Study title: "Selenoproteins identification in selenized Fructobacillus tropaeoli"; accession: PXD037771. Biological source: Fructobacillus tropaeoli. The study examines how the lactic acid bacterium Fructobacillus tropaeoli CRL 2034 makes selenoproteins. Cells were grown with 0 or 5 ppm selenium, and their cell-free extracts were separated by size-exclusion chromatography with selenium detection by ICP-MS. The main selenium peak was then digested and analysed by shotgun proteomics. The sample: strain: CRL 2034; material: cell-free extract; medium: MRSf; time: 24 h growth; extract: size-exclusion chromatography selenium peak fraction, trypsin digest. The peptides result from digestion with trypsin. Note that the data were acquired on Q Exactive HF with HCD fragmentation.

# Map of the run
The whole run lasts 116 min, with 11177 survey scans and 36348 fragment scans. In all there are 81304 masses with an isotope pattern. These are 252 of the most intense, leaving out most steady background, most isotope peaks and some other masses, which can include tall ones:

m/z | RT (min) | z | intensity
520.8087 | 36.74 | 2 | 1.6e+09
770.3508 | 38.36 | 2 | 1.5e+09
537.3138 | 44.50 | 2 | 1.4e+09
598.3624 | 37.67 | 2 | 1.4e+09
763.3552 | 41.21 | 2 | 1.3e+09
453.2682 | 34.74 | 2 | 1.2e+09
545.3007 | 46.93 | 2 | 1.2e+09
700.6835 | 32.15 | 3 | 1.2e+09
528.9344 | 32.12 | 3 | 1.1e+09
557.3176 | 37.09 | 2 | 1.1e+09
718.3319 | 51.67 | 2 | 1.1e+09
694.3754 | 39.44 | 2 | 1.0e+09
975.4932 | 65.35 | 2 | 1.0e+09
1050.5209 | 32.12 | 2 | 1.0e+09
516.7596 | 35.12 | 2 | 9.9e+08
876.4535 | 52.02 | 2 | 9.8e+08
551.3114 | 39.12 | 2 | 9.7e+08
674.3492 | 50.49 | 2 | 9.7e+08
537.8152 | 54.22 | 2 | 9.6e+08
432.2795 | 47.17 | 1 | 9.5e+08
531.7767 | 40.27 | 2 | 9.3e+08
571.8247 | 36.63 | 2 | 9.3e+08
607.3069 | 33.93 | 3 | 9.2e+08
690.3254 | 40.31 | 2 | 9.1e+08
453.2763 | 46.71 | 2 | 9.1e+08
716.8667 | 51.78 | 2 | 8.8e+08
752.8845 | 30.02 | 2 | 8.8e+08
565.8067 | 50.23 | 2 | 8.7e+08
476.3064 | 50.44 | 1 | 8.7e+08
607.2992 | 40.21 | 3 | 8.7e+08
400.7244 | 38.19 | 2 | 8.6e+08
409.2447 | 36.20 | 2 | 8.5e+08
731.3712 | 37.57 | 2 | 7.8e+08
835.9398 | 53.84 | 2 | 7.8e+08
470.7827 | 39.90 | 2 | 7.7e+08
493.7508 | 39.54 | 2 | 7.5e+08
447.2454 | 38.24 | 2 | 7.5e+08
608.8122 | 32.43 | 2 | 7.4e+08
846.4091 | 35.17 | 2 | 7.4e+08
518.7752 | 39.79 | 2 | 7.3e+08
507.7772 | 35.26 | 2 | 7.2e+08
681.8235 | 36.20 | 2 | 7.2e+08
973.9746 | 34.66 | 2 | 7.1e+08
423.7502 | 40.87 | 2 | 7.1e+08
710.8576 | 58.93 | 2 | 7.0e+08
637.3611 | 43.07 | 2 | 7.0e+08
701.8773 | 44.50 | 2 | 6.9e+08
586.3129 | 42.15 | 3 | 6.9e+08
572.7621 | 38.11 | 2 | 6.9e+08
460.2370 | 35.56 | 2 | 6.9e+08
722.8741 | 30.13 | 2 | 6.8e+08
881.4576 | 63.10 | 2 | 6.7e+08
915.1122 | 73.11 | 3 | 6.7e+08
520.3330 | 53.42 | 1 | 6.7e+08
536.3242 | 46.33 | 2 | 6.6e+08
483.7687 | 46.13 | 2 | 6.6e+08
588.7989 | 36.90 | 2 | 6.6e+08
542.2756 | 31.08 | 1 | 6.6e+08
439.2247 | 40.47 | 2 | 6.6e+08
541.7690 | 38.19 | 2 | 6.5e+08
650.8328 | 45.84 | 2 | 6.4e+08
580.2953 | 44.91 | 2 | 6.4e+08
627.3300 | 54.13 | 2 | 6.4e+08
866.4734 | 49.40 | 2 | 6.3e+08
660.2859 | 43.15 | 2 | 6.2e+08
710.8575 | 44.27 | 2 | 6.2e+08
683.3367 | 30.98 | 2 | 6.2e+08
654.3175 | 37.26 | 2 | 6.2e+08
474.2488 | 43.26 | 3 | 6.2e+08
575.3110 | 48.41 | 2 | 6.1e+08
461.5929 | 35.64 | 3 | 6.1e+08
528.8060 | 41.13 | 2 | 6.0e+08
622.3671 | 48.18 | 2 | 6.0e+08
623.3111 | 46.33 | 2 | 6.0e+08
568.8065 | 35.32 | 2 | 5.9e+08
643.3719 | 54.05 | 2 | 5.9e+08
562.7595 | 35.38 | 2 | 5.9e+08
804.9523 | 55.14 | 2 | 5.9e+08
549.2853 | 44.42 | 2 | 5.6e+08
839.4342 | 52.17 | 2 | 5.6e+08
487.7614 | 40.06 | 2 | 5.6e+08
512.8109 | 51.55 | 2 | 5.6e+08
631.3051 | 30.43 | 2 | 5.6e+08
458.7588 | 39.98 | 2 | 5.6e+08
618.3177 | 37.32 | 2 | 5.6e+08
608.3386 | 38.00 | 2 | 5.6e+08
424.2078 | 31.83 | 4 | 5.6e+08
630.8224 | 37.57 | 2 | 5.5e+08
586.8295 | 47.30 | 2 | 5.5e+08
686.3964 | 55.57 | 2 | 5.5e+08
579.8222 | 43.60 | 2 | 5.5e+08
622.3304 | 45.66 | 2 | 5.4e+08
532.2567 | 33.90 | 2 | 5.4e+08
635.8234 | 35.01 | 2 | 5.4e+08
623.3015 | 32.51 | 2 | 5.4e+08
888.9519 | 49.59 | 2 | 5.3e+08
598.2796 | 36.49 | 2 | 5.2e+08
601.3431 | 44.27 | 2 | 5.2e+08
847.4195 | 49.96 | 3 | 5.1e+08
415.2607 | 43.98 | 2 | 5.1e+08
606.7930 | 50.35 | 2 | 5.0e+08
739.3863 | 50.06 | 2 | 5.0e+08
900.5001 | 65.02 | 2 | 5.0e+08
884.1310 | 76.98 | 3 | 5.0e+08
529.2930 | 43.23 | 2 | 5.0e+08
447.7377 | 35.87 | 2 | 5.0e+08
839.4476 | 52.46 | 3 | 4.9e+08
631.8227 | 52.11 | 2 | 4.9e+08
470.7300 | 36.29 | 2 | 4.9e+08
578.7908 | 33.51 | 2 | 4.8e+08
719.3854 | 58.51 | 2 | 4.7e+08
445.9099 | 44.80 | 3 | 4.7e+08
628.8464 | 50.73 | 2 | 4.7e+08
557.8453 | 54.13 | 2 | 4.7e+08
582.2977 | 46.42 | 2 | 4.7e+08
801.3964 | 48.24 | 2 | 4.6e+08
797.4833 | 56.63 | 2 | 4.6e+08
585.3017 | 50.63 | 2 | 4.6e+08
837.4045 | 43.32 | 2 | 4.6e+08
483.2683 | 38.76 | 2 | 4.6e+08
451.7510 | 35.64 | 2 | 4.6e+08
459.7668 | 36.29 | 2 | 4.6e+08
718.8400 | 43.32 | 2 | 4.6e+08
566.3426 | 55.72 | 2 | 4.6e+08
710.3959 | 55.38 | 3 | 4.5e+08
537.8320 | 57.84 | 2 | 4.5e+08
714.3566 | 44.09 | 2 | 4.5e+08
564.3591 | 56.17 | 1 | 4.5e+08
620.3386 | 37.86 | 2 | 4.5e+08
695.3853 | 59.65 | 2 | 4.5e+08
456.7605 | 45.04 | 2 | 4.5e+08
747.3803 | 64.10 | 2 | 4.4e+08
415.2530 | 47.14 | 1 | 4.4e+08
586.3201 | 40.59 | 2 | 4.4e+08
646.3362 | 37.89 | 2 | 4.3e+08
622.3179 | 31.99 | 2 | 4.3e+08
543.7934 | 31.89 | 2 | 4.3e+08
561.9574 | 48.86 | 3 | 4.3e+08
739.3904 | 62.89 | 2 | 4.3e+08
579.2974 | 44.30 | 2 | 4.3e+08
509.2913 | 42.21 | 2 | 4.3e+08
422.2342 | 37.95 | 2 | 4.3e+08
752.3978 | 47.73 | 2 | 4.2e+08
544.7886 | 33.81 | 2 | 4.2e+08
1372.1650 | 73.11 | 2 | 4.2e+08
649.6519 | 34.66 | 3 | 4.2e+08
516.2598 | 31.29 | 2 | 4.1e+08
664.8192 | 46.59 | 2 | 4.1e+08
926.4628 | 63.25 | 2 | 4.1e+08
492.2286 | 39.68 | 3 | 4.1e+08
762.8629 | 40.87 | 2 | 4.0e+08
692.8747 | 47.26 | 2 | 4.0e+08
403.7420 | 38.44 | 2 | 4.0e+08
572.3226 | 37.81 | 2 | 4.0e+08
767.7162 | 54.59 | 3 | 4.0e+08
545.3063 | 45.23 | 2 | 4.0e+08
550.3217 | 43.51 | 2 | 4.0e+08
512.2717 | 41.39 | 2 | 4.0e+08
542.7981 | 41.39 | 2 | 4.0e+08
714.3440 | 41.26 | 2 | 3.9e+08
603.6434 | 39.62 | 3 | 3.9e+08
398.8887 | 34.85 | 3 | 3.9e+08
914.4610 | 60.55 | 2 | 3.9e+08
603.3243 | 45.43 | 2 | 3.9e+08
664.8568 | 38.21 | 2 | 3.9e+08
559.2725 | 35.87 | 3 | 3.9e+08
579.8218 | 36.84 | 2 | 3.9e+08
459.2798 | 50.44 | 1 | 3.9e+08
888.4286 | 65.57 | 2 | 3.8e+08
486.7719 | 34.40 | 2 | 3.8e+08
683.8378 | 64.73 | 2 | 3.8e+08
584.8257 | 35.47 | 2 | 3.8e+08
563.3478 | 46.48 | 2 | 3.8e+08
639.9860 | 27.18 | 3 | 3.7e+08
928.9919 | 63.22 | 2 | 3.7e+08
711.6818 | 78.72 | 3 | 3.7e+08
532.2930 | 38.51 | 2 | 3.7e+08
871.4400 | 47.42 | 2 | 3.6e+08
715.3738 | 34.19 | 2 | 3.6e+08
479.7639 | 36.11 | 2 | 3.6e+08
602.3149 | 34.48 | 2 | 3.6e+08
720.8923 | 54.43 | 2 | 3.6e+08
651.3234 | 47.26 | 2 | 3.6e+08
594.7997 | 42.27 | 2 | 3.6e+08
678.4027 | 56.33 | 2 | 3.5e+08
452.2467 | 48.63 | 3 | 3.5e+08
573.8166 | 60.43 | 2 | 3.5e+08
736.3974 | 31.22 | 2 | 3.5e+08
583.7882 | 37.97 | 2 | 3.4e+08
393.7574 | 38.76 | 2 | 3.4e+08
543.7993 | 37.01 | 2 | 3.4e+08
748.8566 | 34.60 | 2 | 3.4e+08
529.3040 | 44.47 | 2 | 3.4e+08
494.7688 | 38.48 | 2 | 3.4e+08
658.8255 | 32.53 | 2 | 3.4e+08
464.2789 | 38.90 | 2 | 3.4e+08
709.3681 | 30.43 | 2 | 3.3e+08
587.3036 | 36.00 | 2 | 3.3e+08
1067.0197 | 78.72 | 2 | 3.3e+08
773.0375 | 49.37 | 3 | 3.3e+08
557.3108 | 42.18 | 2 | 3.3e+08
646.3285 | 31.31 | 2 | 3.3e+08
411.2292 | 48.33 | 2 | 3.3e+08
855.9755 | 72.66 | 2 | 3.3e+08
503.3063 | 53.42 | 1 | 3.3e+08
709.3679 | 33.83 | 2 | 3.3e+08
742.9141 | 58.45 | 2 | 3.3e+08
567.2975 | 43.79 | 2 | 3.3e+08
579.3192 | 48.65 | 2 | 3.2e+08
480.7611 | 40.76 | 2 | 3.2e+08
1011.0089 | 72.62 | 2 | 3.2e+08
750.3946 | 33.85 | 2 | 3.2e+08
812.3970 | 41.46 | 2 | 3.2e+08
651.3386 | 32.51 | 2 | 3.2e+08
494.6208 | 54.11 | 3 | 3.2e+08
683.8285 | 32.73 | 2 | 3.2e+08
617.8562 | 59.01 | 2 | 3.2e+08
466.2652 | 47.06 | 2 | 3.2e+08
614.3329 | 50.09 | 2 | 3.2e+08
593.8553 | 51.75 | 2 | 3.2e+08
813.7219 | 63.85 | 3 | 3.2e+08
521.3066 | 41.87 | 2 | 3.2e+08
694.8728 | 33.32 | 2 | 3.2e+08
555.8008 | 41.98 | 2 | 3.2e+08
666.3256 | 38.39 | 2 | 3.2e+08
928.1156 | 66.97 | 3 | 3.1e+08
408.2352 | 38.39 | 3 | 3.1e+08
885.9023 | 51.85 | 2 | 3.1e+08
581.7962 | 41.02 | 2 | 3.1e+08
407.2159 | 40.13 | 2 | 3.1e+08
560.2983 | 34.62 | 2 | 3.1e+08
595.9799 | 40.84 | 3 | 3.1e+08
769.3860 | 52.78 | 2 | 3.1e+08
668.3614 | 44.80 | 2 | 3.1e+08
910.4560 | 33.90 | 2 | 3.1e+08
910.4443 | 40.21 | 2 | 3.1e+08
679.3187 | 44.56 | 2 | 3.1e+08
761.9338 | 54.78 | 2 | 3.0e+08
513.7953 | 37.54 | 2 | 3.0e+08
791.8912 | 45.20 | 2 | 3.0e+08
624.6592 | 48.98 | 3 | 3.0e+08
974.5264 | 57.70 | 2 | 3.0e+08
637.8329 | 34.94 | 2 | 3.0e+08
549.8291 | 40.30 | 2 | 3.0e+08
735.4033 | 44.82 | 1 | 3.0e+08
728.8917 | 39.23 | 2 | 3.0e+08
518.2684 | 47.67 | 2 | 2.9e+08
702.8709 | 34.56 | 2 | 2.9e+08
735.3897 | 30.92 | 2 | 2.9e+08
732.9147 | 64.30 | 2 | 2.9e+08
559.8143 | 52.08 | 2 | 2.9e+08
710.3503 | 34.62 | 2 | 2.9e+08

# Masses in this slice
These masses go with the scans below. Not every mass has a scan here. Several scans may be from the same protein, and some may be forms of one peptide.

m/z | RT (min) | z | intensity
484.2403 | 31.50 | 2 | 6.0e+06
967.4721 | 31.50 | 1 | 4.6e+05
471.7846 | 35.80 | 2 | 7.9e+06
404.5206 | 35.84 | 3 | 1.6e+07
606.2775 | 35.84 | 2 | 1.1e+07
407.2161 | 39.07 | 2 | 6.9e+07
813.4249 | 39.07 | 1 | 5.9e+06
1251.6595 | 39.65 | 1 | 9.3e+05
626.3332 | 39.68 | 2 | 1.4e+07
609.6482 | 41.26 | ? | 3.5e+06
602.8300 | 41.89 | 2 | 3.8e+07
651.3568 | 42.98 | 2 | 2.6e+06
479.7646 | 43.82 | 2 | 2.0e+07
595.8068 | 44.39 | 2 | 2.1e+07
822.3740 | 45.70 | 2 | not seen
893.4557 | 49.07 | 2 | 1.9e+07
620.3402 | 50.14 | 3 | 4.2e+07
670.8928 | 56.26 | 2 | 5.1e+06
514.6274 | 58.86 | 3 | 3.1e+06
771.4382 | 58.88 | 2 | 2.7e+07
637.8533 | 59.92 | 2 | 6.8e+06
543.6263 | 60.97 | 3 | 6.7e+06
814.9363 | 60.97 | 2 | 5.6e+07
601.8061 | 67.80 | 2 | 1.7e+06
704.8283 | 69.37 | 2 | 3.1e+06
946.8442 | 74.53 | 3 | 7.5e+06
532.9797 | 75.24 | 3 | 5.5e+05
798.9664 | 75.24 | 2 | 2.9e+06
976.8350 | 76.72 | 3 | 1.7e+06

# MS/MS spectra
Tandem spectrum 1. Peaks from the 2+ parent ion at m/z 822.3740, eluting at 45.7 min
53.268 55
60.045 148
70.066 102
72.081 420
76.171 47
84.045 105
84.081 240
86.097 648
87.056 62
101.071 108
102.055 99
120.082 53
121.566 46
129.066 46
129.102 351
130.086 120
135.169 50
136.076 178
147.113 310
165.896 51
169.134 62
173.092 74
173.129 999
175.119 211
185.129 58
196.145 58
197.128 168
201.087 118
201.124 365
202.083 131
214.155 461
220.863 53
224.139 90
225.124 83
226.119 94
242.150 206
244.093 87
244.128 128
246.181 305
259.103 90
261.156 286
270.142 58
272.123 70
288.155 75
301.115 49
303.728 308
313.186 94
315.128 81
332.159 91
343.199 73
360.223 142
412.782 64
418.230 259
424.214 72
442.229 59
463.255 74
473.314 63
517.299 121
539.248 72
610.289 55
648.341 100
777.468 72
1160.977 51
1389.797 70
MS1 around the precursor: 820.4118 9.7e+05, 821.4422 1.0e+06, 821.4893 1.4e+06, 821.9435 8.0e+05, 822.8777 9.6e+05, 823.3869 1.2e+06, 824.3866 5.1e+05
What each peak is: 147.11 (y1) | 246.18 (y2) | 418.23 (y4) | 517.30 (y5) | 648.34 (y6) | 201.12 (b2) | 288.16 (b3) | 129.10 (y1-H2O) | 130.09 (y1-NH3) | 343.20 (y3-H2O) | 270.14 (b3-H2O) | 60.05 (a1) | 173.13 (a2) | 202.08 (SN internal) | 244.09 (EN internal) | 259.10 (SNG internal) | 272.12 (VGD internal) | 301.12 (NGE internal) | 72.08 (V immonium) | 84.05 (E-H2O immonium) | 84.08 (K-NH3 immonium) | 86.10 (L/I immonium) | 87.06 (N immonium) | 102.06 (E immonium) | 136.08 (Y immonium)
Best hit: SLSNGENMYMVGDVK
Certainty: confident
Protein: ATP-dependent helicase/nuclease subunit A (addA, A0ABN9YQK8)

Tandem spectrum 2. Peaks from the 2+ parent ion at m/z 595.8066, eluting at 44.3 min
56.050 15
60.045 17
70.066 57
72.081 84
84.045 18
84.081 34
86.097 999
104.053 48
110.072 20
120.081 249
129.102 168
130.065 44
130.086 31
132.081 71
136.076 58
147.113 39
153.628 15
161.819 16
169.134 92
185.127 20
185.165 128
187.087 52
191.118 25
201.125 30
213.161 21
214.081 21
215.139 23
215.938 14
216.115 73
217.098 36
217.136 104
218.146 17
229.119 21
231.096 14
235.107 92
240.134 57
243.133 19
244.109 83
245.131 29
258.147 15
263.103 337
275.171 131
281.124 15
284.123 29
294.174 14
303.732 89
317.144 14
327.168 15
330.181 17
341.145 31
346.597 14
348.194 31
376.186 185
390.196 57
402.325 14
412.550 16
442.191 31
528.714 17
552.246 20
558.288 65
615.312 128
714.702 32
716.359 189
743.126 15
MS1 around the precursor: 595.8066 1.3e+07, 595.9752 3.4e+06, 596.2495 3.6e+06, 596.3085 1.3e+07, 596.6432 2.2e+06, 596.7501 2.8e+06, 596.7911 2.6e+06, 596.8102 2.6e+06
What each peak is: 147.11 (y1) | 218.15 (y2) | 275.17 (y3) | 390.20 (y4) | 558.29 (y6) | 615.31 (y7) | 716.36 (y8) | 263.10 (b2) | 376.19 (b3) | 129.10 (y1-H2O) | 130.09 (y1-NH3) | 201.13 (y2-NH3) | 258.15 (y3-NH3) | 235.11 (a2) | 348.19 (a3) | 185.17 (LV-CO internal) | 213.16 (LV internal) | 229.12 (DL internal) | 284.12 (PAD internal) | 327.17 (TGPA internal) | 341.15 (GPAD internal) | 70.07 (P immonium) | 72.08 (V immonium) | 84.08 (K-NH3 immonium) | 86.10 (L/I immonium) | 120.08 (F immonium)
Best hit: FDLVTGPADGAK
Certainty: confident
Protein: GTP-binding protein YqeH (FTRO_0060290, A0A3F3HGW9)

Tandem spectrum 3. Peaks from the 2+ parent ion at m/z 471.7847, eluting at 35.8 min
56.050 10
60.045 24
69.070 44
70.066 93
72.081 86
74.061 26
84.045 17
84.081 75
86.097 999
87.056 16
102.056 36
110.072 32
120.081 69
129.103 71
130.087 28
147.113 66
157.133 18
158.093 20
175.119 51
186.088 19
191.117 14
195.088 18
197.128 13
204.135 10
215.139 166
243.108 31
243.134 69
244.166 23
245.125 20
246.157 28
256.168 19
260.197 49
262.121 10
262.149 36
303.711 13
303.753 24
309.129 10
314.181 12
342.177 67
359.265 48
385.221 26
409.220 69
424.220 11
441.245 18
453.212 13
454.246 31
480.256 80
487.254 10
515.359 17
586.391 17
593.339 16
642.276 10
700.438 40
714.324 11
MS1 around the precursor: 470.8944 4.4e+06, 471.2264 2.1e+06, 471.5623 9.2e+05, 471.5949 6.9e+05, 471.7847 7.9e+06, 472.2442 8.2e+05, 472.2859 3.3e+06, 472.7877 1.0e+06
What each peak is: 147.11 (y1) | 260.20 (y2) | 359.27 (y3) | 515.36 (y5) | 586.39 (y6) | 700.44 (y7) | 243.13 (b2) | 129.10 (y1-H2O) | 130.09 (y1-NH3) | 215.14 (a2) | 158.09 (NA-CO internal) | 186.09 (NA internal) | 243.11 (NAG internal) | 256.17 (GVV internal) | 342.18 (NAGV internal) | 72.08 (V immonium) | 84.05 (E-H2O immonium) | 84.08 (K-NH3 immonium) | 86.10 (L/I immonium) | 87.06 (N immonium) | 102.06 (E immonium)
Best hit: IENAGVVLK
Certainty: confident
Protein: Amino acid:H+ symporter family (PotE) (R53137_KAKDMLNK_00698, A0ABN9YV96)

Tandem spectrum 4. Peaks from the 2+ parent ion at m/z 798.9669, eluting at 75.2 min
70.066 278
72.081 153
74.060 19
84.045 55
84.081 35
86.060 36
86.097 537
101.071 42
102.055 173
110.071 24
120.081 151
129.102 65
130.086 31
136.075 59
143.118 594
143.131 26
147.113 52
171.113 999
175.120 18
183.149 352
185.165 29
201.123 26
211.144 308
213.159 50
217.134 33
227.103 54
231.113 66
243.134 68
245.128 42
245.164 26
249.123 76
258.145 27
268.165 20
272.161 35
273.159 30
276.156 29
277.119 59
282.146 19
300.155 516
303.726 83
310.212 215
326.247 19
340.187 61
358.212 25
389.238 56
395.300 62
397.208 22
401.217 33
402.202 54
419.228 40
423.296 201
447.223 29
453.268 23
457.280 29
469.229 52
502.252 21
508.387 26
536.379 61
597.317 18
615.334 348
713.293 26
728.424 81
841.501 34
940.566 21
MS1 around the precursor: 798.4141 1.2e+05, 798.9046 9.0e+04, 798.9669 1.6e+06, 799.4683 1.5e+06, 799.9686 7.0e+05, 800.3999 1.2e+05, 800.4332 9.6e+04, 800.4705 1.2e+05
What each peak is: 147.11 (y1) | 276.16 (y2) | 389.24 (y3) | 615.33 (y5) | 728.42 (y6) | 841.50 (y7) | 940.57 (y8) | 171.11 (b2) | 300.16 (b3) | 447.22 (b4) | 129.10 (y1-H2O) | 130.09 (y1-NH3) | 258.15 (y2-H2O) | 597.32 (y5-H2O) | 282.15 (b3-H2O) | 143.12 (a2) | 272.16 (a3) | 419.23 (a4) | 183.15 (PI-CO internal) | 185.17 (IV-CO internal) | 211.14 (PI internal) | 213.16 (IV internal) | 217.13 (FP-CO internal) | 227.10 (PE internal) | 243.13 (LE internal) | 245.13 (FP internal) | 249.12 (EF-CO internal) | 277.12 (EF internal) | 310.21 (PIV internal) | 340.19 (LPE internal) | 358.21 (FPI internal) | 423.30 (PIVI internal) | 453.27 (ILPE internal) | 457.28 (FPIV internal) | 469.23 (PELE internal) | 536.38 (PIVIL internal) | 70.07 (P immonium) | 72.08 (V immonium) | 84.05 (E-H2O immonium) | 84.08 (K-NH3 immonium) | 86.10 (L/I immonium) | 102.06 (E immonium) | 120.08 (F immonium)
Best hit: GLEFPIVILPELEK
Certainty: confident
Protein: ATP-dependent helicase/nuclease subunit A (addA, A0ABN9YQK8)

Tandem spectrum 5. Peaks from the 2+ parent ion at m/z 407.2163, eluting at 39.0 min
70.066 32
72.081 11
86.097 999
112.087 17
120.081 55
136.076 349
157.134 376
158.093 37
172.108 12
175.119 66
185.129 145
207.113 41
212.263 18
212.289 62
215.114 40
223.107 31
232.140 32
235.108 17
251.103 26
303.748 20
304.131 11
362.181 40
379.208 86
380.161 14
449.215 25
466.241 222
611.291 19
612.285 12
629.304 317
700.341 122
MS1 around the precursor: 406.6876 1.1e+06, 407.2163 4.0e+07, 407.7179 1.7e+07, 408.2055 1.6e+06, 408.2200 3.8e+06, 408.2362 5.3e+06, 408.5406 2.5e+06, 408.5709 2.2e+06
What each peak is: 175.12 (y1) | 232.14 (y2) | 379.21 (y3) | 466.24 (y4) | 629.30 (y5) | 700.34 (y6) | 185.13 (b2) | 158.09 (y1-NH3) | 215.11 (y2-NH3) | 362.18 (y3-NH3) | 449.22 (y4-NH3) | 611.29 (y5-H2O) | 157.13 (a2) | 207.11 (AY-CO internal) | 223.11 (YS-CO internal) | 235.11 (AY internal) | 251.10 (YS internal) | 86.10 (L/I immonium) | 112.09 (R-NH3 immonium) | 120.08 (F immonium) | 136.08 (Y immonium)
Best hit: LAYSFGR
Certainty: confident
Protein: Amino acid:H+ symporter family (PotE) (R53137_KAKDMLNK_00698, A0ABN9YV96)

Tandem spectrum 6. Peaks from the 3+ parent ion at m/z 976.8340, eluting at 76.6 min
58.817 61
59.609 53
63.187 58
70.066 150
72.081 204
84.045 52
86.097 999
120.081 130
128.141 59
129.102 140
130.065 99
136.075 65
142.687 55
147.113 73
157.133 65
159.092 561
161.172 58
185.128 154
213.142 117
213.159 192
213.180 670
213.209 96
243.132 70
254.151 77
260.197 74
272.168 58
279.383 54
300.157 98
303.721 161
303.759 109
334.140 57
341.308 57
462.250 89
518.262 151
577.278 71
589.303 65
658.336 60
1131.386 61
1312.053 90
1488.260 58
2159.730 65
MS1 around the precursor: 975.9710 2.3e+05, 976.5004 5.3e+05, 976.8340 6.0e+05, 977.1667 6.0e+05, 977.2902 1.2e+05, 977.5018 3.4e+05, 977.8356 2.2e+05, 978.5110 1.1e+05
What each peak is: 147.11 (y1) | 260.20 (y2) | 462.25 (y4) | 577.28 (y5) | 185.13 (b2) | 300.16 (b3) | 518.26 (b5) | 129.10 (y1-H2O) | 157.13 (a2) | 334.14 (ADF internal) | 70.07 (P immonium) | 84.05 (E-H2O immonium) | 86.10 (L/I immonium) | 120.08 (F immonium) | 159.09 (W immonium)
Best hit: LADFALARPDGPEWLASLAGDLADSDLK isolated at M+1
Certainty: probable
Protein: ATP-dependent helicase/nuclease subunit A (addA, A0ABN9YQK8)

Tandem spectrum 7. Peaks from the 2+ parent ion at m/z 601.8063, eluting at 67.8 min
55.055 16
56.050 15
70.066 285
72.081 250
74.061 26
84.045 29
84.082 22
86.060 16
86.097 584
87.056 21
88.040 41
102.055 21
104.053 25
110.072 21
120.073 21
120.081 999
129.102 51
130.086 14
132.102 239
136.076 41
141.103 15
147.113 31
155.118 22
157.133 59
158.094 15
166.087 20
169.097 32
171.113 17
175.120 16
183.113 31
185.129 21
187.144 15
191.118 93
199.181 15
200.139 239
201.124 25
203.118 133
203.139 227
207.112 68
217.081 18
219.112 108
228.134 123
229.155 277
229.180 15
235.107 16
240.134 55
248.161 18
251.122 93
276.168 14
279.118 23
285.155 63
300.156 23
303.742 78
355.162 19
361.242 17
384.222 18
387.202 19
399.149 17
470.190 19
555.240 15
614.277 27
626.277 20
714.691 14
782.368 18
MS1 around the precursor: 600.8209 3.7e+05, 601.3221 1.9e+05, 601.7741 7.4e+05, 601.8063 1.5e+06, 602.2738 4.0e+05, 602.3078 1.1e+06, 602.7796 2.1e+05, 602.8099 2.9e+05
What each peak is: 132.10 (y1) | 203.14 (y2) | 228.13 (b2) | 285.16 (b3) | 384.22 (b4) | 614.28 (b6) | 782.37 (b8) | 185.13 (y2-H2O) | 87.06 (a1) | 200.14 (a2) | 141.10 (PA-CO internal) | 169.10 (PA internal) | 171.11 (LG internal) | 191.12 (AF-CO internal) | 219.11 (AF internal) | 240.13 (PAA internal) | 355.16 (DPAA internal) | 387.20 (PAAF internal) | 399.15 (DDPA internal) | 70.07 (P immonium) | 72.08 (V immonium) | 86.10 (L/I immonium) | 88.04 (D immonium) | 120.08 (F immonium)
Best hit: NLGVDDPAAFAL
Certainty: confident
Protein: Amino acid:H+ symporter family (PotE) (R53137_KAKDMLNK_00698, A0ABN9YV96)

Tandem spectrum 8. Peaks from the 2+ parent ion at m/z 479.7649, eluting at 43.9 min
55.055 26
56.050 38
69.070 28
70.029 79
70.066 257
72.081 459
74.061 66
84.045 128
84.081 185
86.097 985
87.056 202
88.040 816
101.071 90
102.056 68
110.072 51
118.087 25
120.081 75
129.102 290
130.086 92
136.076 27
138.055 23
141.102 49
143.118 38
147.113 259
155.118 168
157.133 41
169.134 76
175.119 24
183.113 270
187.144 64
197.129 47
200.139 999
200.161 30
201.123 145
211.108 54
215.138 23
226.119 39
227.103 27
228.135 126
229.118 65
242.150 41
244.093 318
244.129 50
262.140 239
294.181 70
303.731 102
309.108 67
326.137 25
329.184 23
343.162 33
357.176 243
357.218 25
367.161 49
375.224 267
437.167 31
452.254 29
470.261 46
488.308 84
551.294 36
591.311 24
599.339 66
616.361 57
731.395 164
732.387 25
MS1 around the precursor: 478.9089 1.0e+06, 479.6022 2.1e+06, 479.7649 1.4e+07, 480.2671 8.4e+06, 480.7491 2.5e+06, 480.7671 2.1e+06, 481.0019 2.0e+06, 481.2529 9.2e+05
What each peak is: 147.11 (y1) | 262.14 (y2) | 375.22 (y3) | 488.31 (y4) | 616.36 (y5) | 731.40 (y6) | 228.14 (b2) | 343.16 (b3) | 129.10 (y1-H2O) | 130.09 (y1-NH3) | 244.13 (y2-H2O) | 599.34 (y5-NH3) | 211.11 (b2-NH3) | 326.14 (b3-NH3) | 87.06 (a1) | 200.14 (a2) | 201.12 (LD-CO internal) | 229.12 (LD internal) | 242.15 (QI internal) | 244.09 (DQ internal) | 357.18 (LDQ internal) | 470.26 (LDQI internal) | 84.05 (Q-NH3 immonium) | 84.08 (K-NH3 immonium) | 86.10 (L/I immonium) | 88.04 (D immonium) | 101.07 (Q immonium)
Best hit: NLDQILDK
Certainty: confident
Protein: GTP-binding protein YqeH (FTRO_0060290, A0A3F3HGW9)

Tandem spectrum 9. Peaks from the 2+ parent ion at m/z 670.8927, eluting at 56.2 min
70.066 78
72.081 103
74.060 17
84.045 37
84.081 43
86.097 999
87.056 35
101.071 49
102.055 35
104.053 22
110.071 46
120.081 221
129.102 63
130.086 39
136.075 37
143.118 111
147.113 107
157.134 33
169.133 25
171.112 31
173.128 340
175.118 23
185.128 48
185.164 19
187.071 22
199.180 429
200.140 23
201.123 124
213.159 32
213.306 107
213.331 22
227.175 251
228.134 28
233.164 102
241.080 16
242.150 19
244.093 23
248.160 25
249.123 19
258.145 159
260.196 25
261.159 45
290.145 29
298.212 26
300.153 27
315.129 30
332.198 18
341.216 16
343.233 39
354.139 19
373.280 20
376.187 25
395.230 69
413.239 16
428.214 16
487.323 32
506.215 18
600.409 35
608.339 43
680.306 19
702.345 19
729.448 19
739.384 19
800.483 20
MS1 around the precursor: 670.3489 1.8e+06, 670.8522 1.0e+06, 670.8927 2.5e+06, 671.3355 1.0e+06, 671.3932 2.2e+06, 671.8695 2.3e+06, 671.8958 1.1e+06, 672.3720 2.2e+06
What each peak is: 147.11 (y1) | 260.20 (y2) | 373.28 (y3) | 487.32 (y4) | 600.41 (y5) | 729.45 (y6) | 800.48 (y7) | 227.18 (b2) | 298.21 (b3) | 413.24 (b4) | 129.10 (y1-H2O) | 130.09 (y1-NH3) | 395.23 (b4-H2O) | 199.18 (a2) | 157.13 (LA-CO internal) | 185.13 (LA internal) | 187.07 (AD internal) | 200.14 (LN-CO internal) | 228.13 (LN internal) | 244.09 (DQ internal) | 300.15 (LAD internal) | 315.13 (ADQ internal) | 341.22 (LNL internal) | 428.21 (LADQ internal) | 84.05 (E-H2O immonium) | 84.08 (K-NH3 immonium) | 86.10 (L/I immonium) | 87.06 (N immonium) | 101.07 (Q immonium) | 102.06 (E immonium)
Best hit: LLADQAELNLLK
Certainty: confident
Protein: ATP-dependent helicase/nuclease subunit A (addA, A0ABN9YQK8)

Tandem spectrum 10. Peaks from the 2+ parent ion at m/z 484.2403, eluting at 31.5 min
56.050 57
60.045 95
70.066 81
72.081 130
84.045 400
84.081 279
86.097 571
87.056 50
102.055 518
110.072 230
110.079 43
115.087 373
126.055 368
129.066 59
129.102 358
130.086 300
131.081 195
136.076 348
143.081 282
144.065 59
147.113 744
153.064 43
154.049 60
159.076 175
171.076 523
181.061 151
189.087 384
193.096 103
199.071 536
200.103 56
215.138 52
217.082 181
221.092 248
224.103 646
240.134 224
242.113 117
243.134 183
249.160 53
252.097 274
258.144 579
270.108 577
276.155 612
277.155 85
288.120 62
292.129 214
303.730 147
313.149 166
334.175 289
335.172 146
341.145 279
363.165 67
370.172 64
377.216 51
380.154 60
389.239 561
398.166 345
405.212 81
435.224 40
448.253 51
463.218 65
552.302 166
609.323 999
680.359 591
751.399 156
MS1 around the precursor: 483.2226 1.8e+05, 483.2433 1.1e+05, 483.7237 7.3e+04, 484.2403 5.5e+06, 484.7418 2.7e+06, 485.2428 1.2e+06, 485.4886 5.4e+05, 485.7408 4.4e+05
What each peak is: 147.11 (y1) | 276.16 (y2) | 389.24 (y3) | 552.30 (y4) | 609.32 (y5) | 680.36 (y6) | 751.40 (y7) | 217.08 (b2) | 288.12 (b3) | 129.10 (y1-H2O) | 130.09 (y1-NH3) | 258.14 (y2-H2O) | 199.07 (b2-H2O) | 270.11 (b3-H2O) | 341.15 (b4-H2O) | 398.17 (b5-H2O) | 102.06 (a1) | 189.09 (a2) | 115.09 (AA-CO internal) | 129.07 (AG internal) | 131.08 (SA-CO internal) | 143.08 (AA internal) | 159.08 (SA internal) | 193.10 (GY-CO internal) | 200.10 (AAG internal) | 215.14 (LE-CO internal) | 221.09 (GY internal) | 243.13 (LE internal) | 249.16 (YL-CO internal) | 277.16 (YL internal) | 292.13 (AGY internal) | 334.18 (GYL internal) | 363.17 (AAGY internal) | 405.21 (AGYL internal) | 463.22 (GYLE internal) | 60.05 (S immonium) | 84.05 (E-H2O immonium) | 84.08 (K-NH3 immonium) | 86.10 (L/I immonium) | 136.08 (Y immonium)
Best hit: ESAAGYLEK
Certainty: confident
Protein: Amino acid:H+ symporter family (PotE) (R53137_KAKDMLNK_00698, A0ABN9YV96)

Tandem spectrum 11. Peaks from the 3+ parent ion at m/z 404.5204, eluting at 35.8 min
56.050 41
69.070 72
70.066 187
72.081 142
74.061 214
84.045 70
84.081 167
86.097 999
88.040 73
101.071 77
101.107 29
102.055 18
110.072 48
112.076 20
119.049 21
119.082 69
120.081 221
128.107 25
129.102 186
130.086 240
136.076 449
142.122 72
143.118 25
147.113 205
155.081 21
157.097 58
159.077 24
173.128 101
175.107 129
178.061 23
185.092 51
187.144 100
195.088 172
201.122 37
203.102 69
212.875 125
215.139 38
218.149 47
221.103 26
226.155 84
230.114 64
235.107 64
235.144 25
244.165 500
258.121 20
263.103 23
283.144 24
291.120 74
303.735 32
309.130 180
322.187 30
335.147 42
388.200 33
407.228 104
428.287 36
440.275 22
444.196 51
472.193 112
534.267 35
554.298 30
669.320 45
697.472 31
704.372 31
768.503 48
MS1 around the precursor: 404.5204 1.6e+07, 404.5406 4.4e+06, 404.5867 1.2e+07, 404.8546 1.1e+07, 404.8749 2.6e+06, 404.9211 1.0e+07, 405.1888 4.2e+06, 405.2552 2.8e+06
What each peak is: 147.11 (y1) | 74.06 (y1 2+) | 244.17 (y2) | 407.23 (y3) | 554.30 (y4) | 669.32 (y5) | 195.09 (b2) | 309.13 (b3) | 472.19 (b4) | 129.10 (y1-H2O) | 130.09 (y1-NH3) | 226.16 (y2-H2O) | 291.12 (b3-H2O) | 444.20 (a4) | 235.11 (YA internal) | 263.10 (DF internal) | 70.07 (P immonium) | 84.08 (K-NH3 immonium) | 88.04 (D immonium) | 101.11 (K immonium) | 110.07 (H immonium) | 120.08 (F immonium) | 136.08 (Y immonium)
Best hit: GHNYADFYPK
Certainty: confident
Protein: Amino acid:H+ symporter family (PotE) (R53137_KAKDMLNK_00698, A0ABN9YV96)

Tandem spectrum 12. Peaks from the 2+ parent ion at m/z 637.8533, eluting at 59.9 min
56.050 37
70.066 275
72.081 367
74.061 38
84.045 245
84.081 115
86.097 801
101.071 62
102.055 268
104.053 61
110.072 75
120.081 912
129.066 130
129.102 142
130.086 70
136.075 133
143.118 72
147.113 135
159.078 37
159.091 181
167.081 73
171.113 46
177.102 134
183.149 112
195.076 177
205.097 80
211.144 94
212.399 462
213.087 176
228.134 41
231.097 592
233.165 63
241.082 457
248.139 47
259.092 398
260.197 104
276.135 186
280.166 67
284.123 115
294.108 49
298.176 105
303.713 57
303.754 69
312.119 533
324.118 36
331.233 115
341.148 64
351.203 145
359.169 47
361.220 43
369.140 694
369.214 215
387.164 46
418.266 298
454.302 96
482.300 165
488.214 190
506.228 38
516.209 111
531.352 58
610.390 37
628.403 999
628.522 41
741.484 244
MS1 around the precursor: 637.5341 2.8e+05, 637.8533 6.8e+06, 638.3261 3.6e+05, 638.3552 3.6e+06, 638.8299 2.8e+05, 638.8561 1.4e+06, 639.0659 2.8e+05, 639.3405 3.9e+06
What each peak is: 147.11 (y1) | 260.20 (y2) | 331.23 (y3) | 418.27 (y4) | 531.35 (y5) | 628.40 (y6) | 741.48 (y7) | 259.09 (b2) | 129.10 (y1-H2O) | 130.09 (y1-NH3) | 610.39 (y6-H2O) | 241.08 (b2-H2O) | 312.12 (b3-H2O) | 369.14 (b4-H2O) | 516.21 (b5-H2O) | 102.06 (a1) | 231.10 (a2) | 101.07 (AG-CO internal) | 129.07 (AG internal) | 159.08 (SA internal) | 177.10 (GF-CO internal) | 183.15 (LP-CO internal) | 205.10 (GF internal) | 211.14 (LP internal) | 276.14 (AGF internal) | 280.17 (PLS-H2O internal) | 298.18 (PLS internal) | 369.21 (PLSA internal) | 482.30 (PLSAL internal) | 70.07 (P immonium) | 84.05 (E-H2O immonium) | 84.08 (K-NH3 immonium) | 86.10 (L/I immonium) | 120.08 (F immonium)
Best hit: EEAGFLPLSALK
Certainty: confident
Protein: GTP-binding protein YqeH (FTRO_0060290, A0A3F3HGW9)

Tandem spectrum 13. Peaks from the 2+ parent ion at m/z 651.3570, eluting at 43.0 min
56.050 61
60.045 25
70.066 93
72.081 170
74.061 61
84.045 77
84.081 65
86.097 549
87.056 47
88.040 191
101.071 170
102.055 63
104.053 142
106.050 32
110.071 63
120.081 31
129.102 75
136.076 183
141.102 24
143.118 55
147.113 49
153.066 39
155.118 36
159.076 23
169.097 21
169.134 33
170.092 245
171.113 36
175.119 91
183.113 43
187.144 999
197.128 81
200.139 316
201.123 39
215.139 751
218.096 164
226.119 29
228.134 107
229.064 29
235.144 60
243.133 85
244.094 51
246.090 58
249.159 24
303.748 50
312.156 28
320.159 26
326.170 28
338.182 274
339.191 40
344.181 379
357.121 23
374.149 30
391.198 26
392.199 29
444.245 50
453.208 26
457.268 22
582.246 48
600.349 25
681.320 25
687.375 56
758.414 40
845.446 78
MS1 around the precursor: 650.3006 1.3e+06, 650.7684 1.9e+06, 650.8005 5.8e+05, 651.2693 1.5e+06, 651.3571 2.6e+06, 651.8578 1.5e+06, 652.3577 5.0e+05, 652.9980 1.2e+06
What each peak is: 106.05 (y1) | 444.25 (y5) | 600.35 (y6) | 687.38 (y7) | 758.41 (y8) | 845.45 (y9) | 215.14 (b2) | 344.18 (b3) | 457.27 (b4) | 88.04 (y1-H2O) | 201.12 (y2-H2O) | 197.13 (b2-H2O) | 326.17 (b3-H2O) | 74.06 (a1) | 187.14 (a2) | 141.10 (PA-CO internal) | 143.12 (GL-CO internal) | 159.08 (SA internal) | 169.10 (PA internal) | 171.11 (GL internal) | 226.12 (PAG internal) | 243.13 (LE internal) | 60.05 (S immonium) | 70.07 (P immonium) | 84.05 (E-H2O immonium) | 86.10 (L/I immonium) | 102.06 (E immonium)
Best hit: TLEISASRPAGLS
Certainty: confident
Protein: ATP-dependent helicase/nuclease subunit A (addA, A0ABN9YQK8)

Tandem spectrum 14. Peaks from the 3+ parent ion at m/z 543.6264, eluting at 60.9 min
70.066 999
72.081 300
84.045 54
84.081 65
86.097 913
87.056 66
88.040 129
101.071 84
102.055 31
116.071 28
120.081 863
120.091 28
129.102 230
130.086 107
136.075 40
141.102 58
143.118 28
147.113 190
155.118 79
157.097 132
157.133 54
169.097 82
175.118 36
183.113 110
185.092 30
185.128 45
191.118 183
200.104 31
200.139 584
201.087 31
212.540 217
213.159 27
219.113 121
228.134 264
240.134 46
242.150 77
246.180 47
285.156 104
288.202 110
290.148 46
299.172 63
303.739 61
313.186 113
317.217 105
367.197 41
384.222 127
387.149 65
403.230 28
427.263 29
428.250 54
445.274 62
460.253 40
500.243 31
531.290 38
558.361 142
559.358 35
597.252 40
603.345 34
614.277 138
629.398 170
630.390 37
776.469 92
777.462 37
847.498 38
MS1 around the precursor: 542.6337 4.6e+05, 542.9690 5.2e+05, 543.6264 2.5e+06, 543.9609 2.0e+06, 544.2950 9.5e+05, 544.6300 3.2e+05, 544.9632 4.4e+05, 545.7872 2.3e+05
Against scan 7, the neutral mass is about 426.26 Da heavier. Recurring here: scan 7's b2, b3, b4 and b6. Shifted by that mass: that scan's y1 to 558.36 (y5 here), y2 to 629.40 (y6 here).
What each peak is: 147.11 (y1) | 246.18 (y2) | 317.22 (y3) | 445.27 (y4) | 558.36 (y5) | 629.40 (y6) | 776.47 (y7) | 847.50 (y8) | 228.13 (b2) | 285.16 (b3) | 384.22 (b4) | 614.28 (b6) | 129.10 (y1-H2O) | 130.09 (y1-NH3) | 427.26 (y4-H2O) | 428.25 (y4-NH3) | 367.20 (b4-NH3) | 597.25 (b6-NH3) | 87.06 (a1) | 200.14 (a2) | 141.10 (PA-CO internal) | 157.10 (GV internal) | 157.13 (AL-CO internal) | 169.10 (PA internal) | 185.13 (AL internal) | 191.12 (AF-CO internal) | 200.10 (QA internal) | 219.11 (AF internal) | 240.13 (PAA internal) | 242.15 (LQ internal) | 290.15 (AAF internal) | 299.17 (QAV internal) | 313.19 (ALQ internal) | 387.15 (GVDD internal) | 403.23 (AFAL internal) | 460.25 (FALQ internal) | 70.07 (P immonium) | 72.08 (V immonium) | 84.05 (Q-NH3 immonium) | 84.08 (K-NH3 immonium) | 86.10 (L/I immonium) | 88.04 (D immonium) | 101.07 (Q immonium) | 120.08 (F immonium)
Best hit: NLGVDDPAAFALQAVK
Certainty: confident
Protein: Amino acid:H+ symporter family (PotE) (R53137_KAKDMLNK_00698, A0ABN9YV96)

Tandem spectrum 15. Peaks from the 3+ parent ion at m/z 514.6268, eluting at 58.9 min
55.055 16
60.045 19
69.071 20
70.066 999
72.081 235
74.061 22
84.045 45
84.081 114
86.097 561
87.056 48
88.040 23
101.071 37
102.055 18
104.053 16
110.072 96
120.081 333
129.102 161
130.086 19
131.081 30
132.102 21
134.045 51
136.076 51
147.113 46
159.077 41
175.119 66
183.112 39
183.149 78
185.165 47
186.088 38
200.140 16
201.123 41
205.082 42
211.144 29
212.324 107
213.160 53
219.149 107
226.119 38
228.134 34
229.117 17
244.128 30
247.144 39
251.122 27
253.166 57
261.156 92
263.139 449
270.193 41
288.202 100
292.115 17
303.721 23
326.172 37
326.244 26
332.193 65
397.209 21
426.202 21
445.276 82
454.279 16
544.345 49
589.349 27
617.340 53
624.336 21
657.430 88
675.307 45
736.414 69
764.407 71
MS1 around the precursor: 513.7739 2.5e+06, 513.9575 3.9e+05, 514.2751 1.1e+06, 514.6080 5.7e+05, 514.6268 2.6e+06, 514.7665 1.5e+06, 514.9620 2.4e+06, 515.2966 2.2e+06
What each peak is: 147.11 (y1) | 74.06 (y1 2+) | 261.16 (y2) | 131.08 (y2 2+) | 332.19 (y3) | 445.28 (y4) | 544.35 (y5) | 657.43 (y6) | 247.14 (b2) | 675.31 (b6) | 129.10 (y1-H2O) | 130.09 (y1-NH3) | 244.13 (y2-NH3) | 219.15 (a2) | 183.15 (PI-CO internal) | 185.17 (LV-CO internal) | 186.09 (GQ internal) | 211.14 (PI internal) | 213.16 (LV internal) | 326.24 (ILV internal) | 70.07 (P immonium) | 72.08 (V immonium) | 84.05 (E-H2O immonium) | 84.08 (K-NH3 immonium) | 86.10 (L/I immonium) | 87.06 (N immonium) | 101.07 (Q immonium) | 102.06 (E immonium) | 120.08 (F immonium)
Best hit: FVGQENPILVLANK
Certainty: confident
Protein: GTP-binding protein YqeH (FTRO_0060290, A0A3F3HGW9)

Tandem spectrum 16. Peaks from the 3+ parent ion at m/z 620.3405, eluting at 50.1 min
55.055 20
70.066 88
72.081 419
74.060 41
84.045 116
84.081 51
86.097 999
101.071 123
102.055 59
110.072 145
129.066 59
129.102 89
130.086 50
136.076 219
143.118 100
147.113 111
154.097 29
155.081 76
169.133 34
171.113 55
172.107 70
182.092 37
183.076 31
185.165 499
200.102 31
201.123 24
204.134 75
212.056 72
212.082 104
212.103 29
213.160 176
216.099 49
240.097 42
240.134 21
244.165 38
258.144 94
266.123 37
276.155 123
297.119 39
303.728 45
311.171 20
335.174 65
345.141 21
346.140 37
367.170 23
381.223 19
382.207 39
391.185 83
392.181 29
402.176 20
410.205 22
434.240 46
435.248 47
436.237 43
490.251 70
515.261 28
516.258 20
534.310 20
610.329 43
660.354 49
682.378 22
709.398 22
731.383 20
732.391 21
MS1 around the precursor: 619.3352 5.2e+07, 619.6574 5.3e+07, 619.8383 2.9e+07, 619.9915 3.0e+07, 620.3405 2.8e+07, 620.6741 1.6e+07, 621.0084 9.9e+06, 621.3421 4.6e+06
What each peak is: 147.11 (y1) | 74.06 (y1 2+) | 244.17 (y2) | 381.22 (y3) | 610.33 (y6) | 709.40 (y7) | 129.10 (y1-H2O) | 130.09 (y1-NH3) | 240.10 (b2-H2O) | 297.12 (b3-H2O) | 410.21 (b4-H2O) | 102.06 (a1) | 240.13 (VSA-H2O internal) | 258.14 (VSA internal) | 311.17 (NPV internal) | 367.17 (SAAH internal) | 382.21 (GINP internal) | 70.07 (P immonium) | 72.08 (V immonium) | 84.05 (E-H2O immonium) | 84.08 (K-NH3 immonium) | 86.10 (L/I immonium) | 101.07 (Q immonium) | 110.07 (H immonium)
Best hit: EQGINPVGIELVSAAHPK
Certainty: probable
Protein: GTP-binding protein YqeH (FTRO_0060290, A0A3F3HGW9)

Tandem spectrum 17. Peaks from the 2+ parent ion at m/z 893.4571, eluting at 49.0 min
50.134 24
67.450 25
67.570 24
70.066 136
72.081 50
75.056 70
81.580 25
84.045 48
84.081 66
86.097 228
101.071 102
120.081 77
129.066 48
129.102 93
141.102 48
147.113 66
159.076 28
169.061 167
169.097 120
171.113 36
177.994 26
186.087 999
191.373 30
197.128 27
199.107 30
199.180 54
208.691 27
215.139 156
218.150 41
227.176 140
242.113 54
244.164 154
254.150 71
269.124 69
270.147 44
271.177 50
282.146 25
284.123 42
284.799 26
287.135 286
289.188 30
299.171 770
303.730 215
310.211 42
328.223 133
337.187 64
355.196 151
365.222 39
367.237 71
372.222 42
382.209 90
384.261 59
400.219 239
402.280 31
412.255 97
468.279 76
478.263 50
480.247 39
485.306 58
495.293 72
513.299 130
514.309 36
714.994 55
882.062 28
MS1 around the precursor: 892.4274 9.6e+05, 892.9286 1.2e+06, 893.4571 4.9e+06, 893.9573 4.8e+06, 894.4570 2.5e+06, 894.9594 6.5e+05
What each peak is: 147.11 (y1) | 218.15 (y2) | 365.22 (y3) | 480.25 (y4) | 186.09 (b2) | 299.17 (b3) | 412.26 (b4) | 513.30 (b5) | 129.10 (y1-H2O) | 169.06 (b2-NH3) | 282.15 (b3-NH3) | 495.29 (b5-H2O) | 271.18 (a3) | 384.26 (a4) | 485.31 (a5) | 141.10 (PA-CO internal) | 169.10 (PA internal) | 171.11 (TP-CO internal) | 197.13 (LT-H2O internal) | 199.11 (TP internal) | 199.18 (LL-CO internal) | 215.14 (LT internal) | 227.18 (LL internal) | 270.15 (TPA internal) | 284.12 (PAD internal) | 310.21 (LLT-H2O internal) | 328.22 (LLT internal) | 337.19 (PAPA internal) | 70.07 (P immonium) | 72.08 (V immonium) | 84.05 (E-H2O immonium) | 84.08 (K-NH3 immonium) | 86.10 (L/I immonium) | 101.07 (Q immonium) | 120.08 (F immonium)
Best hit: GQLLTPAPADENVDFAK
Certainty: confident
Protein: GTP-binding protein YqeH (FTRO_0060290, A0A3F3HGW9)

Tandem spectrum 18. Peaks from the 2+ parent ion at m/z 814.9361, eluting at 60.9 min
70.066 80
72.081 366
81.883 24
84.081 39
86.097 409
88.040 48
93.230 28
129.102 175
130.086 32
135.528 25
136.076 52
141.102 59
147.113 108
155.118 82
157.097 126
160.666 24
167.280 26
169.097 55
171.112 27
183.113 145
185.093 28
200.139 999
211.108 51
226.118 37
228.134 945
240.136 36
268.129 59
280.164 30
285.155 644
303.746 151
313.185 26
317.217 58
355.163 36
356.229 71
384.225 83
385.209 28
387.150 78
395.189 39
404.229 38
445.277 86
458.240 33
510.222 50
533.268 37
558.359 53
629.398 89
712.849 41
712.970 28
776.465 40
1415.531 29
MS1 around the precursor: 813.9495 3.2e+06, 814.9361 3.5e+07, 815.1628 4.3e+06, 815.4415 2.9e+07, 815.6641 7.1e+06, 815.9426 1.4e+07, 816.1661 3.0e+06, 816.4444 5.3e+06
Same neutral mass as scan 14, in a different charge state and at about the same time. The peaks in common include scan 14's b3, b4, y1, y3, y4, y5, y6 and y7.
What each peak is: 147.11 (y1) | 317.22 (y3) | 445.28 (y4) | 558.36 (y5) | 629.40 (y6) | 776.47 (y7) | 228.13 (b2) | 285.16 (b3) | 384.23 (b4) | 129.10 (y1-H2O) | 130.09 (y1-NH3) | 211.11 (b2-NH3) | 268.13 (b3-NH3) | 200.14 (a2) | 356.23 (a4) | 141.10 (PA-CO internal) | 157.10 (GV internal) | 169.10 (PA internal) | 171.11 (LG internal) | 240.14 (PAA internal) | 313.19 (ALQ internal) | 355.16 (DPAA internal) | 385.21 (LGVD internal) | 387.15 (GVDD internal) | 458.24 (PAAFA internal) | 70.07 (P immonium) | 72.08 (V immonium) | 84.08 (K-NH3 immonium) | 86.10 (L/I immonium) | 88.04 (D immonium)
Best hit: NLGVDDPAAFALQAVK
Certainty: confident
Protein: Amino acid:H+ symporter family (PotE) (R53137_KAKDMLNK_00698, A0ABN9YV96)

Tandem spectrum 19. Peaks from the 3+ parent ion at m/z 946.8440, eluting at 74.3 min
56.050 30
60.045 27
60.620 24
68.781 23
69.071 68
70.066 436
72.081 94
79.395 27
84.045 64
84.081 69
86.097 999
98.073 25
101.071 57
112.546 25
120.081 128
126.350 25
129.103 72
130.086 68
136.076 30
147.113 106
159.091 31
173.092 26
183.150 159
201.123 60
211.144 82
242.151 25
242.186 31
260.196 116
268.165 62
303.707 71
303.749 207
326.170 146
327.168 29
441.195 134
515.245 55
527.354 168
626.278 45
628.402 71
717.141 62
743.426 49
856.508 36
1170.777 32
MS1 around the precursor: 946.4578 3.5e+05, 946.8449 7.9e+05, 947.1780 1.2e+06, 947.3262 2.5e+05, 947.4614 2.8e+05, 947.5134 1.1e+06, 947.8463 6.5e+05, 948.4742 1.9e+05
What each peak is: 147.11 (y1) | 260.20 (y2) | 527.35 (y5) | 628.40 (y6) | 743.43 (y7) | 856.51 (y8) | 129.10 (y1-H2O) | 130.09 (y1-NH3) | 242.19 (y2-H2O) | 183.15 (IP-CO internal) | 201.12 (SL internal) | 211.14 (IP internal) | 242.15 (QI internal) | 268.17 (PGI internal) | 326.17 (PLD internal) | 441.20 (PLDD internal) | 626.28 (PLDDGQ internal) | 60.05 (S immonium) | 70.07 (P immonium) | 84.05 (Q-NH3 immonium) | 84.08 (K-NH3 immonium) | 86.10 (L/I immonium) | 101.07 (Q immonium) | 120.08 (F immonium)
Best hit: FPGTTLDQIAIPLDDGQSLIDTPGIIK
Certainty: possible
Protein: GTP-binding protein YqeH (FTRO_0060290, A0A3F3HGW9), if the peptide is right

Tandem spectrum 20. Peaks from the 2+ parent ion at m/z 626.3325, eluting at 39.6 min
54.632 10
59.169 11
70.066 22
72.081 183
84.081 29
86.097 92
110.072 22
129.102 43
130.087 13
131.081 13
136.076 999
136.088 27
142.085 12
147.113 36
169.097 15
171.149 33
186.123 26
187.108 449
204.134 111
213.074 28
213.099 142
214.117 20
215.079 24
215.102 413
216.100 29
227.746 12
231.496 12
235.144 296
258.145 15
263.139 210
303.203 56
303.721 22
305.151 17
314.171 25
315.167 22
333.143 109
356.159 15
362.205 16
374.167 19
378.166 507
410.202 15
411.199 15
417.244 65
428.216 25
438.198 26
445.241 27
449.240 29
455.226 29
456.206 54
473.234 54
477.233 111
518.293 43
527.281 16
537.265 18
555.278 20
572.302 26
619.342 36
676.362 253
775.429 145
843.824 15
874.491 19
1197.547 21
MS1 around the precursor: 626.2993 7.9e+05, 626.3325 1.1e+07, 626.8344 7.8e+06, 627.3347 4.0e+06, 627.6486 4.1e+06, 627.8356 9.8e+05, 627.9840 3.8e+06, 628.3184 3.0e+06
What each peak is: 147.11 (y1) | 204.13 (y2) | 303.20 (y3) | 417.24 (y4) | 518.29 (y5) | 619.34 (y6) | 676.36 (y7) | 775.43 (y8) | 874.49 (y9) | 215.10 (b2) | 378.17 (b3) | 477.23 (b4) | 129.10 (y1-H2O) | 130.09 (y1-NH3) | 186.12 (y2-H2O) | 187.11 (a2) | 449.24 (a4) | 214.12 (NV internal) | 235.14 (VY-CO internal) | 258.15 (VGT internal) | 263.14 (VY internal) | 315.17 (TNV internal) | 362.21 (VYV internal) | 374.17 (GTTN internal) | 72.08 (V immonium) | 84.08 (K-NH3 immonium) | 136.08 (Y immonium)
Best hit: DVYVVGTTNVGK
Certainty: confident
Protein: GTP-binding protein YqeH (FTRO_0060290, A0A3F3HGW9)

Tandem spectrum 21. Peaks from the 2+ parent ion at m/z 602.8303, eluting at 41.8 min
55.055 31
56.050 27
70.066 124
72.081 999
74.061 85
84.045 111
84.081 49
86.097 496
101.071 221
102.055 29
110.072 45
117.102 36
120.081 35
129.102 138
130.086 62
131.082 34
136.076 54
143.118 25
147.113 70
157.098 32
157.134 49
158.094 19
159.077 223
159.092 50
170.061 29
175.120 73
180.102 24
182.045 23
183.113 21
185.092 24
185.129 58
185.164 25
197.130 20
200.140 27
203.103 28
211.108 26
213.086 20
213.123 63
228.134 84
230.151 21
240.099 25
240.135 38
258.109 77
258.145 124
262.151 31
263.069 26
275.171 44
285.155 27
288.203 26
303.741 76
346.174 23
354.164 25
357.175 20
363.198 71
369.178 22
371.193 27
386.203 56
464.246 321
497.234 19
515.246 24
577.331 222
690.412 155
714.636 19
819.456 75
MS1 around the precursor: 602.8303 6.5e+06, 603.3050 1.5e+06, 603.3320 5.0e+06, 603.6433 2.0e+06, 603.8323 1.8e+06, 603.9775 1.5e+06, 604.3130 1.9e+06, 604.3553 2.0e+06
What each peak is: 175.12 (y1) | 262.15 (y2) | 363.20 (y3) | 464.25 (y4) | 577.33 (y5) | 690.41 (y6) | 819.46 (y7) | 159.08 (b2) | 258.15 (b3) | 386.20 (b4) | 515.25 (b5) | 158.09 (y1-NH3) | 346.17 (y3-NH3) | 240.14 (b3-H2O) | 369.18 (b4-NH3) | 497.23 (b5-H2O) | 74.06 (a1) | 131.08 (a2) | 230.15 (a3) | 129.10 (GV-CO internal) | 157.10 (GV internal) | 185.09 (TT-H2O internal) | 200.14 (VQ-CO internal) | 203.10 (TT internal) | 228.13 (VQ internal) | 240.10 (QE-H2O internal) | 258.11 (QE internal) | 285.16 (GVQ internal) | 357.18 (VQE internal) | 371.19 (QEL internal) | 72.08 (V immonium) | 84.05 (E-H2O immonium) | 86.10 (L/I immonium) | 101.07 (Q immonium) | 102.06 (E immonium)
Best hit: TGVQELITTSR
Certainty: confident
Protein: GTP-binding protein YqeH (FTRO_0060290, A0A3F3HGW9)

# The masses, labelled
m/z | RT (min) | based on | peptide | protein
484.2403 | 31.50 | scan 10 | ESAAGYLEK | Amino acid:H+ symporter family (PotE) (A0ABN9YV96)
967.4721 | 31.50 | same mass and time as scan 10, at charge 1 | ESAAGYLEK | Amino acid:H+ symporter family (PotE) (A0ABN9YV96)
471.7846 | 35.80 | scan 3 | IENAGVVLK | Amino acid:H+ symporter family (PotE) (A0ABN9YV96)
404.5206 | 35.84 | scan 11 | GHNYADFYPK | Amino acid:H+ symporter family (PotE) (A0ABN9YV96)
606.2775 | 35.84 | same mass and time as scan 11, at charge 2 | GHNYADFYPK | Amino acid:H+ symporter family (PotE) (A0ABN9YV96)
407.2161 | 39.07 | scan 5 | LAYSFGR | Amino acid:H+ symporter family (PotE) (A0ABN9YV96)
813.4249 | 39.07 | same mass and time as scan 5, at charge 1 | LAYSFGR | Amino acid:H+ symporter family (PotE) (A0ABN9YV96)
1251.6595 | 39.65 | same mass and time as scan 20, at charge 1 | DVYVVGTTNVGK | GTP-binding protein YqeH (A0A3F3HGW9)
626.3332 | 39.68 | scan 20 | DVYVVGTTNVGK | GTP-binding protein YqeH (A0A3F3HGW9)
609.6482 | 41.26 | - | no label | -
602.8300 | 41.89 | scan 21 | TGVQELITTSR | GTP-binding protein YqeH (A0A3F3HGW9)
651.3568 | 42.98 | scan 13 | TLEISASRPAGLS | addA
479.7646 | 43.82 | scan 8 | NLDQILDK | GTP-binding protein YqeH (A0A3F3HGW9)
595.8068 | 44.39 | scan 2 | FDLVTGPADGAK | GTP-binding protein YqeH (A0A3F3HGW9)
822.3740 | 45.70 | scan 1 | SLSNGENMYMVGDVK | addA
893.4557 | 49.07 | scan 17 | GQLLTPAPADENVDFAK | GTP-binding protein YqeH (A0A3F3HGW9)
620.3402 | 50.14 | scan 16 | EQGINPVGIELVSAAHPK | GTP-binding protein YqeH (A0A3F3HGW9)
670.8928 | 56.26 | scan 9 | LLADQAELNLLK | addA
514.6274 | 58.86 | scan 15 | FVGQENPILVLANK | GTP-binding protein YqeH (A0A3F3HGW9)
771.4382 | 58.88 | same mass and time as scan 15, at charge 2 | FVGQENPILVLANK | GTP-binding protein YqeH (A0A3F3HGW9)
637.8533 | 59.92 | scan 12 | EEAGFLPLSALK | GTP-binding protein YqeH (A0A3F3HGW9)
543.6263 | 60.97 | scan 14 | NLGVDDPAAFALQAVK | Amino acid:H+ symporter family (PotE) (A0ABN9YV96)
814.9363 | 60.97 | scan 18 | NLGVDDPAAFALQAVK | Amino acid:H+ symporter family (PotE) (A0ABN9YV96)
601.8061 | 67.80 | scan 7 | NLGVDDPAAFAL | Amino acid:H+ symporter family (PotE) (A0ABN9YV96)
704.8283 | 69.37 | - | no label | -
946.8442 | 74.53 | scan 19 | FPGTTLDQIAIPLDDGQSLIDTPGIIK (uncertain) | GTP-binding protein YqeH (A0A3F3HGW9), if the peptide is right
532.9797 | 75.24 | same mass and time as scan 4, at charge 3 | GLEFPIVILPELEK | addA
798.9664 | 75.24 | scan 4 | GLEFPIVILPELEK | addA
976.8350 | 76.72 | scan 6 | LADFALARPDGPEWLASLAGDLADSDLK isolated at M+1 | addA

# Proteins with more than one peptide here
- Scans 1, 4, 6, 9 and 13: 5 peptides of ATP-dependent helicase/nuclease subunit A (addA, A0ABN9YQK8). These scans cover residues 126-137, 182-209, 472-486, 846-859 and 1361-1373 of its 1373 residues.
- Scans 2, 8, 12, 15, 16, 17, 20 and 21: 8 peptides of GTP-binding protein YqeH (FTRO_0060290, A0A3F3HGW9). These scans cover residues 43-54, 120-133, 156-181, 190-201, 213-223, 293-304 and 334-350 of its 394 residues. Scan 19 may belong here too.
- Scans 3, 5, 7, 10, 11, 14 and 18: 6 peptides of Amino acid:H+ symporter family (PotE) (R53137_KAKDMLNK_00698, A0ABN9YV96). These scans cover residues 11-19, 181-189, 206-215, 288-303 and 333-339 of its 470 residues.